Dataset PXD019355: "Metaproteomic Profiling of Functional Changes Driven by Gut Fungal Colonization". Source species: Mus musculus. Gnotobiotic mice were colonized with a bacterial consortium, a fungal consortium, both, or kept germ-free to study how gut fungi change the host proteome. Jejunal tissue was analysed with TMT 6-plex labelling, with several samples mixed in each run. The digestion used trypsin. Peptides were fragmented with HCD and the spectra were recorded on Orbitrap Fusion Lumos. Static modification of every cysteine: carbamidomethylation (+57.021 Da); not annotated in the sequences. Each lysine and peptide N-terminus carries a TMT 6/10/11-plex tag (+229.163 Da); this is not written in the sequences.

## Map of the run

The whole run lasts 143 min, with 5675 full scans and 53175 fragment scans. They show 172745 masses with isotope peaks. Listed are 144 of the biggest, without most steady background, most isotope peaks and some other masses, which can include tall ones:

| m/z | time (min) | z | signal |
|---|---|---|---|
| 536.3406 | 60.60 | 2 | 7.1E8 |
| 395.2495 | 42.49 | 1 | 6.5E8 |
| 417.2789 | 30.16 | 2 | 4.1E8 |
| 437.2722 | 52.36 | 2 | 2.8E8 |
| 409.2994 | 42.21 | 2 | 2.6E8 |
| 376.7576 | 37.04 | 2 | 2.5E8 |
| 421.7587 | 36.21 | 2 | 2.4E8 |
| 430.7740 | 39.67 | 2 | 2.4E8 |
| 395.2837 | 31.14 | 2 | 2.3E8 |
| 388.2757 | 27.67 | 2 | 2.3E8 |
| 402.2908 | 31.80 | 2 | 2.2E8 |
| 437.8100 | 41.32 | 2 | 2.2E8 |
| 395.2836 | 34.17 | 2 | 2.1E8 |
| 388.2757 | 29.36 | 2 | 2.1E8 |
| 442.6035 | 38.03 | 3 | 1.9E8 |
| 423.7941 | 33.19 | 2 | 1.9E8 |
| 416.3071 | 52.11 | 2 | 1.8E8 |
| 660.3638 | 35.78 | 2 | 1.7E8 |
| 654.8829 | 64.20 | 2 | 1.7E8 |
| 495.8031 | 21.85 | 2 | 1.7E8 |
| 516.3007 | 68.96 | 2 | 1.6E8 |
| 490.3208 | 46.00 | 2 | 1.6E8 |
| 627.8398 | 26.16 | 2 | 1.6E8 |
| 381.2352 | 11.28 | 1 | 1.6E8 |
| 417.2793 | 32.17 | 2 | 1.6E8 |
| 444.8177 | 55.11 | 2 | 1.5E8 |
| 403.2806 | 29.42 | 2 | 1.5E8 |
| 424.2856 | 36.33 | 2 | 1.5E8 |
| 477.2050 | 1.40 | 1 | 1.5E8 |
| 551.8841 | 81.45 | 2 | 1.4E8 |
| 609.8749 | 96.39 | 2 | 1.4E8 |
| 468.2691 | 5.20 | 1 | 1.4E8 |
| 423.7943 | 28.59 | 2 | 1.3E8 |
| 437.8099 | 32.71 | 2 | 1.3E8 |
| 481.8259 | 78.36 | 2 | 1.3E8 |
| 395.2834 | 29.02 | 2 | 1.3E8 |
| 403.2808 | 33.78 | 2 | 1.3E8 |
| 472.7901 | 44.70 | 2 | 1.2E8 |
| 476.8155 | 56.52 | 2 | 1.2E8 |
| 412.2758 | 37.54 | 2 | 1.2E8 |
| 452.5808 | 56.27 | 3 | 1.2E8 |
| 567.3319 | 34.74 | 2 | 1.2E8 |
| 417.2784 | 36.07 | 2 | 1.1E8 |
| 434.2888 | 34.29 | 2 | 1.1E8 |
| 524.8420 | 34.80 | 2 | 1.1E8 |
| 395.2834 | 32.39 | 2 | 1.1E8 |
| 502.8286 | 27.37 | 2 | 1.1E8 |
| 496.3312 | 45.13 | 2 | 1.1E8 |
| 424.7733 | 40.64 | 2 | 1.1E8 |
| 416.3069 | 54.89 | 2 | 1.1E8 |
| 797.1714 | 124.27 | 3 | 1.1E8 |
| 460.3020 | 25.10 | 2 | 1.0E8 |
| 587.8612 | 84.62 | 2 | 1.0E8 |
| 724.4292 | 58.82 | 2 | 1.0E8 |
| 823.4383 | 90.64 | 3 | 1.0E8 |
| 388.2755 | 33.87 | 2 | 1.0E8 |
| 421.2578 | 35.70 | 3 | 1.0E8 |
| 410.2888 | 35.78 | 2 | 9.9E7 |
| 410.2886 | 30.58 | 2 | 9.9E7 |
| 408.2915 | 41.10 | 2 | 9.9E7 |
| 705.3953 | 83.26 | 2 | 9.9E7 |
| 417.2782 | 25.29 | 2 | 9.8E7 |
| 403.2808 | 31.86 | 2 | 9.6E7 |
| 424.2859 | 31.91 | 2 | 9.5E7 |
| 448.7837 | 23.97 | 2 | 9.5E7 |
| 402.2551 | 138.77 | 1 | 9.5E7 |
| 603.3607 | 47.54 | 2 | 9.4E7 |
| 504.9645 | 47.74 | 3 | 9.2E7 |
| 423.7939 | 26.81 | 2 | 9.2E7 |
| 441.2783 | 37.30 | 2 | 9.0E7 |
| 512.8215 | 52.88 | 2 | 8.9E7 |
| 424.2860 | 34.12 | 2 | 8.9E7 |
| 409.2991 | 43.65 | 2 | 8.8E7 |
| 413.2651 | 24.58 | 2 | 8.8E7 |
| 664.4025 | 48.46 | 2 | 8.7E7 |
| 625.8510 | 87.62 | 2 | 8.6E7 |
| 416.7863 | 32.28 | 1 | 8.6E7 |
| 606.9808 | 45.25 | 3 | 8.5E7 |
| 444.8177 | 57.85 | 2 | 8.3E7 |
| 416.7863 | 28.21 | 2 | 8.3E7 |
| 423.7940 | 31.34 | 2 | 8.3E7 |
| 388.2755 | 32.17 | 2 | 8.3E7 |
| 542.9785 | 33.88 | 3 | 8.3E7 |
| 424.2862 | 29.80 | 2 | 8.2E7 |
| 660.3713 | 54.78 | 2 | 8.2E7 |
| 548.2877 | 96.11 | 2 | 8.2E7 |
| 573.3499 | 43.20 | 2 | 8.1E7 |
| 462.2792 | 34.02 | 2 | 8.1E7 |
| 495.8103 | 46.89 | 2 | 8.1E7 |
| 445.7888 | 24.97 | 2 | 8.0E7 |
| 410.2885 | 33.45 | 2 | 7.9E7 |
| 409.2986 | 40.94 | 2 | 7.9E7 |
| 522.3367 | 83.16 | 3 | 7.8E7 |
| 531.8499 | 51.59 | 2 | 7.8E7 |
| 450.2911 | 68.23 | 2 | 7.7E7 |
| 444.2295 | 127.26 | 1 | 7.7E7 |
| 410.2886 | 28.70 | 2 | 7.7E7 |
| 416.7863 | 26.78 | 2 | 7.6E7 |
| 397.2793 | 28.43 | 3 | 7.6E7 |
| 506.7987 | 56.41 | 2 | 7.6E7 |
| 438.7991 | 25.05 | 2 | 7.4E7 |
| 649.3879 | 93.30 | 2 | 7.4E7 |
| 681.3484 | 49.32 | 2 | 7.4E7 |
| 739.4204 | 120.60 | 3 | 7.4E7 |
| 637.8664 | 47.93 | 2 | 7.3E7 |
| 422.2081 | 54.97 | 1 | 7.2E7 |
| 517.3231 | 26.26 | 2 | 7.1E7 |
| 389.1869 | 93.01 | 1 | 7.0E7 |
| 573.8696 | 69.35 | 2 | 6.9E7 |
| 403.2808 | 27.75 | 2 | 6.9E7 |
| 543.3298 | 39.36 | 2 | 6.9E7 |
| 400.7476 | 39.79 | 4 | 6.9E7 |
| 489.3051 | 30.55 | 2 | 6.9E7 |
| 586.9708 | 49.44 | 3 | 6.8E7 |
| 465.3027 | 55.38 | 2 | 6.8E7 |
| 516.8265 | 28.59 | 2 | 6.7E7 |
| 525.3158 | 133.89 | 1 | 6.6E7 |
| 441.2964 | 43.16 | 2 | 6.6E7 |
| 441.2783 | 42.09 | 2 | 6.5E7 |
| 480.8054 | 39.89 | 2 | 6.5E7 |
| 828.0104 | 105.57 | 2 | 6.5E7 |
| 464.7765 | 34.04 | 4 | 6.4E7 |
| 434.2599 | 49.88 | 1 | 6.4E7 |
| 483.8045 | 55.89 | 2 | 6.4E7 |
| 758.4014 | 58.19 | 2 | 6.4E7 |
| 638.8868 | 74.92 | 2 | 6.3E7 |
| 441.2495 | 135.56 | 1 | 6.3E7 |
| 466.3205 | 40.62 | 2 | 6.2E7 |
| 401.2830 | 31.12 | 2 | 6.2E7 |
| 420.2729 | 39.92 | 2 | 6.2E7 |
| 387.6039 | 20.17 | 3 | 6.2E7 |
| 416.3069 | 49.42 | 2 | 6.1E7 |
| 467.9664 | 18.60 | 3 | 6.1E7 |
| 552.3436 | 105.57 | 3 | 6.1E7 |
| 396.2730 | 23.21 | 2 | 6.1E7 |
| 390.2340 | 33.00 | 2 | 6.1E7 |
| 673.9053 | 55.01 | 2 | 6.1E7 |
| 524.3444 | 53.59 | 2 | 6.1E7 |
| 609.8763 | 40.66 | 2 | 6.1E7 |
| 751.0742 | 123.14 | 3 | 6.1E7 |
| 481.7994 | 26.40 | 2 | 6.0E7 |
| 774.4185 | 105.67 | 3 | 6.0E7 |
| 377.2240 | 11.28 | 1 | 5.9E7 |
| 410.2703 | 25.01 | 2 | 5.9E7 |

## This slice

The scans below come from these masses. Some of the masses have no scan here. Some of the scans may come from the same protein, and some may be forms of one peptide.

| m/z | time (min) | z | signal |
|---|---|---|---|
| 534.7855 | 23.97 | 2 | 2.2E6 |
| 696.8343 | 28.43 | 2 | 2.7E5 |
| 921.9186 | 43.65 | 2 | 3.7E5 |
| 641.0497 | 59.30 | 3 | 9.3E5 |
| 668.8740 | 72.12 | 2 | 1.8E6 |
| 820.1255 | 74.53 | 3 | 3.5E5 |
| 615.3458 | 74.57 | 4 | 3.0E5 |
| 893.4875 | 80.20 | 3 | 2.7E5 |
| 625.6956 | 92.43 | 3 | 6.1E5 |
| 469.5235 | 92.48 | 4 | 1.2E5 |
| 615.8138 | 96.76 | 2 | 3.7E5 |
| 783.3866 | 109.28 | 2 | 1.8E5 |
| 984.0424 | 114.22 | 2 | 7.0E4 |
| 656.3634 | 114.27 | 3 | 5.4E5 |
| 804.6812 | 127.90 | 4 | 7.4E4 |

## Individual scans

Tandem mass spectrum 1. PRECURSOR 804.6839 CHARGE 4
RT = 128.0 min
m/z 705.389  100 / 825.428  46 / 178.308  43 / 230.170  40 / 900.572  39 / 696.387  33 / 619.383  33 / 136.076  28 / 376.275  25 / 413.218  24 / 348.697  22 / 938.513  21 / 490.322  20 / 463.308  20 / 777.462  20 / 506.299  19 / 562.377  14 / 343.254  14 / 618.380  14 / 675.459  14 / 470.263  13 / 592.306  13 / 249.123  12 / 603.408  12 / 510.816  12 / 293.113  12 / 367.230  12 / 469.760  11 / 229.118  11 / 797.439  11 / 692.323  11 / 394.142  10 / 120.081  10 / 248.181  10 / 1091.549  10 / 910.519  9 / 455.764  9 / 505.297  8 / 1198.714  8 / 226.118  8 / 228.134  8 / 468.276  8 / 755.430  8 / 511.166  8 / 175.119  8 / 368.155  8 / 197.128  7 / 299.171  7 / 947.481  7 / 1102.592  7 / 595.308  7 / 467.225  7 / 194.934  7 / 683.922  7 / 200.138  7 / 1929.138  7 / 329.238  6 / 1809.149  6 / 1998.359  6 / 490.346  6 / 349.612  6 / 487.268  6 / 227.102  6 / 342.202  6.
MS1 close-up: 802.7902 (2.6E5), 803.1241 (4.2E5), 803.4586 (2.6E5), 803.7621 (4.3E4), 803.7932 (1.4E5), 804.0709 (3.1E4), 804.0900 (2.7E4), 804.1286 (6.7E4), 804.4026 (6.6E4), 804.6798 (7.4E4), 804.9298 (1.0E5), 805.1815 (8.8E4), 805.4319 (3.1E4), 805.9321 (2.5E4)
Fragment assignments:
376.275,y1
463.308,y2
562.377,y3
675.459,y4
900.572,y6
367.230,b1
468.276,b2
696.387,b4
348.697,b4++
825.428,b5
413.218,b5++
938.513,b6
469.760,b6++
947.481,b22+++
797.439,a5
910.519,a6
342.202,DLL internal
368.155,TEH internal
394.142,FMD internal
467.225,VTEH internal
120.081,imm. F
136.076,imm. Y
230.170,cleaved tag
470.263,b6++ isotope
Putative peptide: HTLDEIYEFMDLLVTEHPQLVSK
How sure: 90%

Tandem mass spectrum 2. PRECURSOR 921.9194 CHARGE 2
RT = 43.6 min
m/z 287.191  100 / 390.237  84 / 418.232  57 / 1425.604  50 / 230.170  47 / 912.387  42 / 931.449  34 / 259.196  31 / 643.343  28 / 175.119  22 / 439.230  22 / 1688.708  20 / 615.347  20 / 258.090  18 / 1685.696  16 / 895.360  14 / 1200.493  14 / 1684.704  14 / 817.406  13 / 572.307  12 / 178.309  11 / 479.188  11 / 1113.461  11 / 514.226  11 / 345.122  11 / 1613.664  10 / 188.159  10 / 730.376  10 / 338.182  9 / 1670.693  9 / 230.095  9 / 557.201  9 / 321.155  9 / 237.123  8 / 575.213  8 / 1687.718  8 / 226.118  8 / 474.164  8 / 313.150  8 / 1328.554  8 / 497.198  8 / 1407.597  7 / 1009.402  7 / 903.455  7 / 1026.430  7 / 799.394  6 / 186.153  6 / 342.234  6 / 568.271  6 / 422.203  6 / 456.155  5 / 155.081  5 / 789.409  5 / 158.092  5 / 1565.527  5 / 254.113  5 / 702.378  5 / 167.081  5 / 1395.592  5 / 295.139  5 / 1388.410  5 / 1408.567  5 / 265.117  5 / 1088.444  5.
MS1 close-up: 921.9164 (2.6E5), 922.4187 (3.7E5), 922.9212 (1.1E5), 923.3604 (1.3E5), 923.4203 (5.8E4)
Fragment assignments:
175.119,y1
338.182,y2
439.230,y3
568.271,y4
912.387,y7
1026.430,y8
1113.461,y9
1200.493,y10
1328.554,y12
1425.604,y13
287.191,b1
418.232,b2
572.307,b4
643.343,b5
730.376,b6
817.406,b7
931.449,b8
158.092,y1-NH3
321.155,y2-NH3
422.203,y3-NH3
895.360,y7-NH3
1009.402,y8-NH3
1407.597,y13-H2O
1408.567,y13-NH3
799.394,b7-H2O
259.196,a1
390.237,a2
615.347,a5
702.378,a6
789.409,a7
903.455,a8
155.081,PG internal
226.118,PGA internal
230.095,PC-CO internal
237.123,TY-CO internal
258.090,PC internal
265.117,TY internal
313.150,PGAS internal
345.122,PCS internal
474.164,PCSE internal
514.226,PGASSN internal
575.213,PCSET internal
230.170,cleaved tag
Putative peptide: GMPGASSNPCSETYR
How sure: 99%

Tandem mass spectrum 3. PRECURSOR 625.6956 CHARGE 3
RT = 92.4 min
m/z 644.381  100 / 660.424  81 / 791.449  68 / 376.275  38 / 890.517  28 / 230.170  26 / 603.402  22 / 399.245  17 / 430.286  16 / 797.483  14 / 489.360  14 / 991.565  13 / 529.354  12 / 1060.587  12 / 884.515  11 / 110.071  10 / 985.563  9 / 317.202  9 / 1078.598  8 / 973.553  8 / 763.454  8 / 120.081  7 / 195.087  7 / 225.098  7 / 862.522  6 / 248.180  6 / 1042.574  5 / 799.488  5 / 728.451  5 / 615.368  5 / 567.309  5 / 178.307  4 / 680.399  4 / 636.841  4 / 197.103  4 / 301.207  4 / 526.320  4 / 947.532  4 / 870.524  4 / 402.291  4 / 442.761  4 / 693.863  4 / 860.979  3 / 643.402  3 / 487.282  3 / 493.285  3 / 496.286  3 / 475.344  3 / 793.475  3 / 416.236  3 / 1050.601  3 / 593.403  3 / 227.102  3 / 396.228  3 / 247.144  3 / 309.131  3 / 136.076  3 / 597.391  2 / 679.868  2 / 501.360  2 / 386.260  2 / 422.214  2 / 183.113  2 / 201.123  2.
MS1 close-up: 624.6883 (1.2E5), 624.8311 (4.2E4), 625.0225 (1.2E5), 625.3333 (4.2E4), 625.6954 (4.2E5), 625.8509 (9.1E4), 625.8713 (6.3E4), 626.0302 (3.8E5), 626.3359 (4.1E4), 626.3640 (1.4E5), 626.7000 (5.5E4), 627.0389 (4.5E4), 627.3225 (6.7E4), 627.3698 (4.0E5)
Fragment assignments:
376.275,y1
489.360,y2
603.402,y3
660.424,y4
797.483,y5
399.245,y5++
884.515,y6
442.761,y6++
985.563,y7
493.285,y7++
317.202,b1
430.286,b2
529.354,b3
644.381,b4
791.449,b5
890.517,b6
991.565,b7
1078.598,b8
636.841,b10++
693.863,b11++
643.402,y4-NH3
973.553,b7-H2O
1060.587,b8-H2O
402.291,a2
501.360,a3
763.454,a5
862.522,a6
1050.601,a8
183.113,VT-H2O internal
195.087,HG internal
197.103,SH-CO internal
201.123,VT internal
225.098,SH internal
247.144,FV internal
309.131,HGN internal
422.214,HGNI internal
110.071,imm. H
120.081,imm. F
230.170,cleaved tag
Putative peptide: SIVDFVTSHGNIK
How sure: 99%

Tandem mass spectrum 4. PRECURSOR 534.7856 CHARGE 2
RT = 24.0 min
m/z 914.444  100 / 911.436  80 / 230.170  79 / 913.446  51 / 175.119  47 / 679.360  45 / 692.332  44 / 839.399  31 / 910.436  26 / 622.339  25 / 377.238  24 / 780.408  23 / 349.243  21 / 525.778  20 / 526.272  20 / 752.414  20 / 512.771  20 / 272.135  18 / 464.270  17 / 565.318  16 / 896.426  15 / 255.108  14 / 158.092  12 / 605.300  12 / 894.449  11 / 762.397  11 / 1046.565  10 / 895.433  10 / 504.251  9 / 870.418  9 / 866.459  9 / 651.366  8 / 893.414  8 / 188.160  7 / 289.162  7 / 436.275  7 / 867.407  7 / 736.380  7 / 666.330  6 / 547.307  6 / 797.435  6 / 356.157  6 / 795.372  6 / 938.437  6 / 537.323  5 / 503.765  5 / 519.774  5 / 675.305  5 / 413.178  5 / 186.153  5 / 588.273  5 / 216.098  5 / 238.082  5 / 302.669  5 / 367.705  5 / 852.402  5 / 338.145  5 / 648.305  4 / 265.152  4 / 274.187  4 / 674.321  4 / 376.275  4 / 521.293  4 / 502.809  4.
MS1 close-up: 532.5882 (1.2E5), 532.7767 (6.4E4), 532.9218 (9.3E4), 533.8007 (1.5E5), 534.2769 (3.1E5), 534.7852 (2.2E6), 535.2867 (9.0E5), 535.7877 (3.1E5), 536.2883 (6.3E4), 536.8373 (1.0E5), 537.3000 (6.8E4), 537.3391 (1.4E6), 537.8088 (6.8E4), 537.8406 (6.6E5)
Fragment assignments:
175.119,y1
289.162,y2
504.251,y5
605.300,y6
692.332,y7
377.238,b1
464.270,b2
565.318,b3
622.339,b4
679.360,b5
780.408,b6
894.449,b7
158.092,y1-NH3
272.135,y2-NH3
588.273,y6-NH3
674.321,y7-H2O
675.305,y7-NH3
547.307,b3-H2O
762.397,b6-H2O
349.243,a1
436.275,a2
537.323,a3
651.366,a5
752.414,a6
866.459,a7
525.778,parent-H2O++
526.272,parent-NH3++
216.098,TN internal
230.170,cleaved tag
Putative peptide: FSTGGTNR
How sure: 99%

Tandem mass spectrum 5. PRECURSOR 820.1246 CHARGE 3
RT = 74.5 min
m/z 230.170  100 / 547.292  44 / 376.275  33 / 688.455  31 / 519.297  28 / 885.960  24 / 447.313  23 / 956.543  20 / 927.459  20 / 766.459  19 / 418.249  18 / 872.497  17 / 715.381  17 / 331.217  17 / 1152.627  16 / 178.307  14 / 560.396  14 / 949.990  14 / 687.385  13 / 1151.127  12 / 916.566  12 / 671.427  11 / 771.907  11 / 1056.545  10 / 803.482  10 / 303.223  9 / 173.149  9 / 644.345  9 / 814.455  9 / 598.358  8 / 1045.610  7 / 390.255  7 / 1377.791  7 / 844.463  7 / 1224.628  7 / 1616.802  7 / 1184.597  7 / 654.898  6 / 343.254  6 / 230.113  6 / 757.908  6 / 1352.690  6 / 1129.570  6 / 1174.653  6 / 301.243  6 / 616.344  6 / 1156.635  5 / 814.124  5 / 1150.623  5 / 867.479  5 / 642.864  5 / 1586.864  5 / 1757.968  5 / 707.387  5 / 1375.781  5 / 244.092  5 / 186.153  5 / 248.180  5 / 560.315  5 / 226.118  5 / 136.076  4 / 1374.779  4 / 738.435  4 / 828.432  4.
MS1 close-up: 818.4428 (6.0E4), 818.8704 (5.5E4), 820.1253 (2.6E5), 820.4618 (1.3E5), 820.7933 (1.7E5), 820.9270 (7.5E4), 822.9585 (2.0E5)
Fragment assignments:
376.275,y1
447.313,y2
560.396,y3
688.455,y4
803.482,y5
916.566,y6
1045.610,y7
1174.653,y8
766.459,y9++
872.497,y11++
956.543,y13++
331.217,b1
418.249,b2
547.292,b3
644.345,b4
715.381,b5
927.459,b7
642.864,b8++
707.387,b9++
771.907,b10++
885.960,b12++
949.990,b13++
671.427,y4-NH3
1156.635,y8-H2O
303.223,a1
390.255,a2
519.297,a3
687.385,a5
814.124,parent-H2O+++
814.455,parent-NH3+++
244.092,DQ internal
738.435,PAPDK internal
828.432,PDKEE internal
867.479,PAPDKE internal
230.170,cleaved tag
Putative peptide: TSEPAPDKEELDQLAK
How sure: 99%

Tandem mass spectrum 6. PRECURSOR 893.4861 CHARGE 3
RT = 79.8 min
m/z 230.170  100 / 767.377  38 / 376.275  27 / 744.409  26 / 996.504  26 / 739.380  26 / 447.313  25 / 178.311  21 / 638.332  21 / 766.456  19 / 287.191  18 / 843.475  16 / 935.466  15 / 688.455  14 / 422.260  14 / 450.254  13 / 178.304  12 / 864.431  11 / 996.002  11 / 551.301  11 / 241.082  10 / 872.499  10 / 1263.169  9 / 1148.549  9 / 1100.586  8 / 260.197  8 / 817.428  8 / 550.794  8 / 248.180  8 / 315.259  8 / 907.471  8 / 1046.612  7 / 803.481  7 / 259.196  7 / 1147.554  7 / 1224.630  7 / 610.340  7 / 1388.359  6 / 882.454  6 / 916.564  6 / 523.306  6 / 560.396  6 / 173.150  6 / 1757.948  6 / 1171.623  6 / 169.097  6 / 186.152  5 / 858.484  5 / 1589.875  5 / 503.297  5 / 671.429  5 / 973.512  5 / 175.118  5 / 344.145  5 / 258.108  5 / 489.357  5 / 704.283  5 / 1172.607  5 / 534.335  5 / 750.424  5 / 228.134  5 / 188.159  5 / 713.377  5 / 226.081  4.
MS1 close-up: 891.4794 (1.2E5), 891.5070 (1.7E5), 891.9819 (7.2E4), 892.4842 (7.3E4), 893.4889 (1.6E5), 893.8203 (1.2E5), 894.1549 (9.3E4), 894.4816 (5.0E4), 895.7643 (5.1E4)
Against scan 5, the neutral mass is about 220.08 Da heavier. Recurring here: that scan's y1, y2, y3, y4, y5, y6, y9++ and y11++. Moved by the same mass: scan 5's b1 to 551.301 (b3 here), b2 to 638.332 (b4 here), b3 to 767.377 (b5 here), b4 to 864.431 (b6 here), b5 to 935.466 (b7 here).
Fragment assignments:
376.275,y1
447.313,y2
560.396,y3
688.455,y4
803.481,y5
916.564,y6
523.306,y7++
766.456,y9++
872.499,y11++
287.191,b1
450.254,b2
551.301,b3
638.332,b4
767.377,b5
864.431,b6
935.466,b7
1147.554,b9
817.428,b11++
996.002,b14++
671.429,y4-NH3
259.196,a1
422.260,a2
610.340,a4
739.380,a5
907.471,a7
169.097,PA internal
230.170,cleaved tag
996.504,b14++ isotope
1148.549,b9 isotope
Putative peptide: GYTSEPAPDKEELDQLAK
How sure: 99%

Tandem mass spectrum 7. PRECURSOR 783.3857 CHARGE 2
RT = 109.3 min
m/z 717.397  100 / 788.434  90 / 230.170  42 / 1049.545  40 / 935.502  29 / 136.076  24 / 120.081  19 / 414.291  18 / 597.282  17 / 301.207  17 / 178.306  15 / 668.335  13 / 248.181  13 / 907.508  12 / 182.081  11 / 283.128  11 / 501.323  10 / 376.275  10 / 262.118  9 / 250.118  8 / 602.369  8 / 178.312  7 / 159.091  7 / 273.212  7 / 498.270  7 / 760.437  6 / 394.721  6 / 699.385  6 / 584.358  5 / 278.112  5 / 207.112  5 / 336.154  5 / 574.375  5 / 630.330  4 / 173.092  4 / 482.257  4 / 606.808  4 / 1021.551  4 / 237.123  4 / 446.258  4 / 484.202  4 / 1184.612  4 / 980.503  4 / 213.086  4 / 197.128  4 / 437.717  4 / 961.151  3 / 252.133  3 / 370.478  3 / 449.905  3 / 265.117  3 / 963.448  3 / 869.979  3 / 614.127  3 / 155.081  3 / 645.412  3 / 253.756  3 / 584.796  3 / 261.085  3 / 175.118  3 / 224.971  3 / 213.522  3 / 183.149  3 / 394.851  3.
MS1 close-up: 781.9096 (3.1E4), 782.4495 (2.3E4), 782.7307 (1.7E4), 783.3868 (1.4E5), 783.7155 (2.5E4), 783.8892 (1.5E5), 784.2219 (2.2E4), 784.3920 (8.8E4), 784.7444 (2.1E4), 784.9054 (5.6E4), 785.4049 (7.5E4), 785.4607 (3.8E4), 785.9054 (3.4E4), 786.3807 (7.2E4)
Fragment assignments:
182.081,y1
283.128,y2
301.207,b1
414.291,b2
501.323,b3
602.369,b4
717.397,b5
788.434,b6
935.502,b7
1049.545,b8
265.117,y2-H2O
336.154,y3-H2O
584.358,b4-H2O
699.385,b5-H2O
273.212,a1
574.375,a4
760.437,a6
907.508,a7
1021.551,a8
155.081,AT-H2O internal
173.092,AT internal
250.118,NY-CO internal
262.118,FN internal
278.112,NY internal
120.081,imm. F
136.076,imm. Y
230.170,cleaved tag
Putative peptide: ALSTDAFNYATY
How sure: 99%

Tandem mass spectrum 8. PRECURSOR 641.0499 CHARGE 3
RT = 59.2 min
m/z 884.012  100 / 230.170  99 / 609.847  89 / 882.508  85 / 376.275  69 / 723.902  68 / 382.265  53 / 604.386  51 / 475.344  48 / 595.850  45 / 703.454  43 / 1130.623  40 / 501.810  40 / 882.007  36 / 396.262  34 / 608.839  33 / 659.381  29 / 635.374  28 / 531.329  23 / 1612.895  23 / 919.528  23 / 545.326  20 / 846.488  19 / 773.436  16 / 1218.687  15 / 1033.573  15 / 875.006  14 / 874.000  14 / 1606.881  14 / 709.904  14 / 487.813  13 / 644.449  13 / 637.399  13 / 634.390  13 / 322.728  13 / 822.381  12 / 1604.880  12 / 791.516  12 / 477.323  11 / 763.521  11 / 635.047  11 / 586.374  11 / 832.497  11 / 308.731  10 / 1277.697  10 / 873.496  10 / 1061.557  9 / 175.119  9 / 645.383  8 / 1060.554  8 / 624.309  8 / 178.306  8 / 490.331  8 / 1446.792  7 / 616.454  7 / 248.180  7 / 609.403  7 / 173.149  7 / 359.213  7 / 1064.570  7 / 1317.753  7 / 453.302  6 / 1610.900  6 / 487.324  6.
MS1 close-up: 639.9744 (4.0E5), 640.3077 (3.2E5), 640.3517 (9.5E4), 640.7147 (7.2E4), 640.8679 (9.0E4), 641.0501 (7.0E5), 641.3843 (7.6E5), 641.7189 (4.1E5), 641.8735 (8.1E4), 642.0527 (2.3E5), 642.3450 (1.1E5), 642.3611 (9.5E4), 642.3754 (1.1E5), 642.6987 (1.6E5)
Fragment assignments:
376.275,y1
475.344,y2
604.386,y3
703.454,y4
832.497,y5
919.528,y6
1033.573,y7
1130.623,y8
1277.697,y9
644.449,b2
322.728,b2++
791.516,b3
396.262,b3++
501.810,b5++
545.326,b6++
1218.687,b7
609.847,b7++
1317.753,b8
659.381,b8++
1446.792,b9
723.902,b9++
773.436,b10++
586.374,y3-H2O
616.454,a2
763.521,a3
635.047,parent-H2O+++
635.374,parent-NH3+++
230.170,cleaved tag
Putative peptide: GKFPNSEVEVK
How sure: 99%

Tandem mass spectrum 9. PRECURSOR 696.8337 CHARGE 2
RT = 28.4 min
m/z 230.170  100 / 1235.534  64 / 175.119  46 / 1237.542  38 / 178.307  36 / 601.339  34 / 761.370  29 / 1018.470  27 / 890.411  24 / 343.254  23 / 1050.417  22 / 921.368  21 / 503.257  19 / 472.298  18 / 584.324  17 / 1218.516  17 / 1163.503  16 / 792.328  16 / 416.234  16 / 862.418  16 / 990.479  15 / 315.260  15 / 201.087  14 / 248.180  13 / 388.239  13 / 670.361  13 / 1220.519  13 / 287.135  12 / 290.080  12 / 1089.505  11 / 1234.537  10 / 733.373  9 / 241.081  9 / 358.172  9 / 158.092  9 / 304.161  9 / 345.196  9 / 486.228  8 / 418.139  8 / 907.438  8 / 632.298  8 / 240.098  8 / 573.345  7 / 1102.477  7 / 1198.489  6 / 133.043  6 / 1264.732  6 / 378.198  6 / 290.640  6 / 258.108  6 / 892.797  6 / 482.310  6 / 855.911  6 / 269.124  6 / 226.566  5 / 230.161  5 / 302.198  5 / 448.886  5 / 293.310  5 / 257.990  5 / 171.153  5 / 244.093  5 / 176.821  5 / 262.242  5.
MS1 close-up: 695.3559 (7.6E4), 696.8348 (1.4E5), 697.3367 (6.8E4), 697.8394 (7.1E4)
Fragment assignments:
175.119,y1
304.161,y2
503.257,y4
632.298,y5
792.328,y6
921.368,y7
1050.417,y8
343.254,b1
472.298,b2
601.339,b3
761.370,b4
890.411,b5
1018.470,b6
1089.505,b7
158.092,y1-NH3
287.135,y2-NH3
358.172,y3-NH3
486.228,y4-NH3
315.260,a1
573.345,a3
733.373,a4
862.418,a5
990.479,a6
418.139,CEQ internal
133.043,imm. C(cam)
230.170,cleaved tag
Putative peptide: IEECEQAER
How sure: 99%

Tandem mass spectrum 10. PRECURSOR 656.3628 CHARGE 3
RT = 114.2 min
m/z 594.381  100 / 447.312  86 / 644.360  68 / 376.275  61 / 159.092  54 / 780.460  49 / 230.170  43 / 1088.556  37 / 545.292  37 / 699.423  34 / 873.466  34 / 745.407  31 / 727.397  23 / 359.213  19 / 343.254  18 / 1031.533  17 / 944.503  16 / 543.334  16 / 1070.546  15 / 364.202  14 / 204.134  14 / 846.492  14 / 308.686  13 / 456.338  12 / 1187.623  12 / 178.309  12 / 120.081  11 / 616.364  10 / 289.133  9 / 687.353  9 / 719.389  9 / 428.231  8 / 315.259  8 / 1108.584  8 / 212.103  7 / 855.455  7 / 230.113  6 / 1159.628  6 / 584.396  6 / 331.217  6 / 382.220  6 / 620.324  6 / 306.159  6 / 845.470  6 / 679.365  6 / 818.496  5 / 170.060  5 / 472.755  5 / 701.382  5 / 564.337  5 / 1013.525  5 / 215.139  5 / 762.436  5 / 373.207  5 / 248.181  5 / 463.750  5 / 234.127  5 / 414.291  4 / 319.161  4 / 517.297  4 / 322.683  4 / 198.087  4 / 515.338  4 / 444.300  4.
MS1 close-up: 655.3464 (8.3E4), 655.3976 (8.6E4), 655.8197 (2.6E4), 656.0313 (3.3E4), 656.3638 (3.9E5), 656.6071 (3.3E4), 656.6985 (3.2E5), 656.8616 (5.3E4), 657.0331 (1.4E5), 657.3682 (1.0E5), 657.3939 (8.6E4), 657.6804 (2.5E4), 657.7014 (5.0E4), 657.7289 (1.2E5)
Fragment assignments:
376.275,y1
447.312,y2
594.381,y3
780.460,y4
359.213,b1
545.292,b2
644.360,b3
745.407,b4
873.466,b5
944.503,b6
1031.533,b7
1088.556,b8
1187.623,b9
382.220,y4-NH3++
727.397,b4-H2O
855.455,b5-H2O
1013.525,b7-H2O
1070.546,b8-H2O
331.217,a1
517.297,a2
616.364,a3
845.470,a5
1159.628,a9
212.103,TQ-H2O internal
230.113,TQ internal
120.081,imm. F
159.092,imm. W
230.170,cleaved tag
Putative peptide: EWVTQASGVWFAK
How sure: 99%

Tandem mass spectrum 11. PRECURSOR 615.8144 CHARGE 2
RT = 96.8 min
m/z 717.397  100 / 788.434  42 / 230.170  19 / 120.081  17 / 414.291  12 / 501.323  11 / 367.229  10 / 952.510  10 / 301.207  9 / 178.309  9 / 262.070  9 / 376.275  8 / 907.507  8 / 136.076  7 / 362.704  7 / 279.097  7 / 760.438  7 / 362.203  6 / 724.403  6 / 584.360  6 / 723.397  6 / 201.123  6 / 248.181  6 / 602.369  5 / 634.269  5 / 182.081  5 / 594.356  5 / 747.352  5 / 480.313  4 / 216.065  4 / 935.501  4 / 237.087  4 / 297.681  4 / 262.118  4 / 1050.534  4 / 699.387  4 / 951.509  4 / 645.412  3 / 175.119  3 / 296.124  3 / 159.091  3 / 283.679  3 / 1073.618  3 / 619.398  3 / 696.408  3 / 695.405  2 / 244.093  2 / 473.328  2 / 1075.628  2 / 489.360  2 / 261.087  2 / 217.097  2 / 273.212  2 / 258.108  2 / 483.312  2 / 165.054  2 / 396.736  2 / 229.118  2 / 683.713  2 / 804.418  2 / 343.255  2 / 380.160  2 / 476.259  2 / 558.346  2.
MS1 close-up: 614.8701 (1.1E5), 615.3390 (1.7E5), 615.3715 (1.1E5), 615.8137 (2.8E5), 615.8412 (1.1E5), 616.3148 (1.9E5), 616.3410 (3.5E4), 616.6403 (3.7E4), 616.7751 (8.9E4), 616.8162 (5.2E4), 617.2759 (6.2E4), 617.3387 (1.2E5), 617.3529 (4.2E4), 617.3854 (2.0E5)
Against scan 7, the neutral mass is about 335.14 Da lighter. Recurring here: that scan's b1, b2, b3, b4, b5, b6, b7 and y1.
Fragment assignments:
182.081,y1
296.124,y2
301.207,b1
414.291,b2
501.323,b3
602.369,b4
717.397,b5
788.434,b6
935.501,b7
279.097,y2-NH3
483.312,b3-H2O
584.360,b4-H2O
699.387,b5-H2O
273.212,a1
473.328,a3
760.438,a6
907.507,a7
201.123,LS internal
262.118,FN internal
120.081,imm. F
136.076,imm. Y
230.170,cleaved tag
Putative peptide: ALSTDAFNY
How sure: 99%

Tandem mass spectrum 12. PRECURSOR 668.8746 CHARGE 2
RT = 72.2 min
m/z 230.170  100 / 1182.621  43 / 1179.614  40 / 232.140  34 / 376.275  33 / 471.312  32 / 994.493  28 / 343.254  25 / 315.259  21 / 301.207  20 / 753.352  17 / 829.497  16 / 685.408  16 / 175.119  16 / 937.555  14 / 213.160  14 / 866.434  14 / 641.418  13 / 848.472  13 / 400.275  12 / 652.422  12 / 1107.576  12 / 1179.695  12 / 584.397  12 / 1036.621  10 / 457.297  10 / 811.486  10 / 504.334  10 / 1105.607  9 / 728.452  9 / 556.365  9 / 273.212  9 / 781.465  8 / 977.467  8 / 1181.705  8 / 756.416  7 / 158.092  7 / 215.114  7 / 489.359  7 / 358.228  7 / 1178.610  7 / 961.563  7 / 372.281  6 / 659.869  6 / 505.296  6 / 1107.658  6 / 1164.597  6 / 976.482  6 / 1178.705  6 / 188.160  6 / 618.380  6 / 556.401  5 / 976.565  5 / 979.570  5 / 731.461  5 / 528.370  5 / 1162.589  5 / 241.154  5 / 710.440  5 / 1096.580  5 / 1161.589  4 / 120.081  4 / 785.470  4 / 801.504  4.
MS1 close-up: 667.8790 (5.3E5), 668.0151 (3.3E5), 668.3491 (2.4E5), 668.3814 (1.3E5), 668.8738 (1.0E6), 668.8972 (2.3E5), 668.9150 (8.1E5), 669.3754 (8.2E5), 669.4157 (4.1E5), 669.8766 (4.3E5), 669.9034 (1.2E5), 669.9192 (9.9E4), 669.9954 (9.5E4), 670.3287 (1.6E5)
Fragment assignments:
175.119,y1
232.140,y2
753.352,y7
866.434,y8
994.493,y9
343.254,b1
471.312,b2
584.397,b3
641.418,b4
728.452,b5
829.497,b6
976.565,b7
1105.607,b8
158.092,y1-NH3
215.114,y2-NH3
976.482,y9-H2O
977.467,y9-NH3
710.440,b5-H2O
811.486,b6-H2O
315.259,a1
556.401,a3
801.504,a6
659.869,parent-H2O++
120.081,imm. F
230.170,cleaved tag
Putative peptide: IQIGSTFEGR
How sure: 99%

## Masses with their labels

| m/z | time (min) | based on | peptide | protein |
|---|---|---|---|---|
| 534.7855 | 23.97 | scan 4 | FSTGGTNR | Cpa1 |
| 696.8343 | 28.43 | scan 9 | IEECEQAER | Ero1a |
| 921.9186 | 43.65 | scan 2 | GMPGASSNPCSETYR | Cpa1 |
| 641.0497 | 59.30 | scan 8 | GKFPNSEVEVK | Cpa1 |
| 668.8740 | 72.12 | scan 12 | IQIGSTFEGR | Cpa1 |
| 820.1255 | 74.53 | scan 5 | TSEPAPDKEELDQLAK | Cpa1 |
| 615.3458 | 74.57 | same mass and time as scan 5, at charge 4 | TSEPAPDKEELDQLAK | Cpa1 |
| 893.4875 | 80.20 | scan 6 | GYTSEPAPDKEELDQLAK | Cpa1 |
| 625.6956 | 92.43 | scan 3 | SIVDFVTSHGNIK | Cpa1 |
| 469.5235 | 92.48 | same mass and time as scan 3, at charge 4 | SIVDFVTSHGNIK | Cpa1 |
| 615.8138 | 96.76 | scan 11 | ALSTDAFNY | Cpa1 |
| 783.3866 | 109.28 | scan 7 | ALSTDAFNYATY | Cpa1 |
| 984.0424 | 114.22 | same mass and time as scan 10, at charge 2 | EWVTQASGVWFAK | Cpa1 |
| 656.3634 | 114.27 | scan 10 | EWVTQASGVWFAK | Cpa1 |
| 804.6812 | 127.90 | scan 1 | HTLDEIYEFMDLLVTEHPQLVSK | Cpa1 |

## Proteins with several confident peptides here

- Scans 1, 2, 3, 4, 5, 6, 7, 8, 10, 11 and 12: 11 peptides of Carboxypeptidase A1 (Cpa1, Q7TPZ8). These scans cover residues 111-155, 162-169, 182-194, 262-300 and 317-334 of its 419 residues.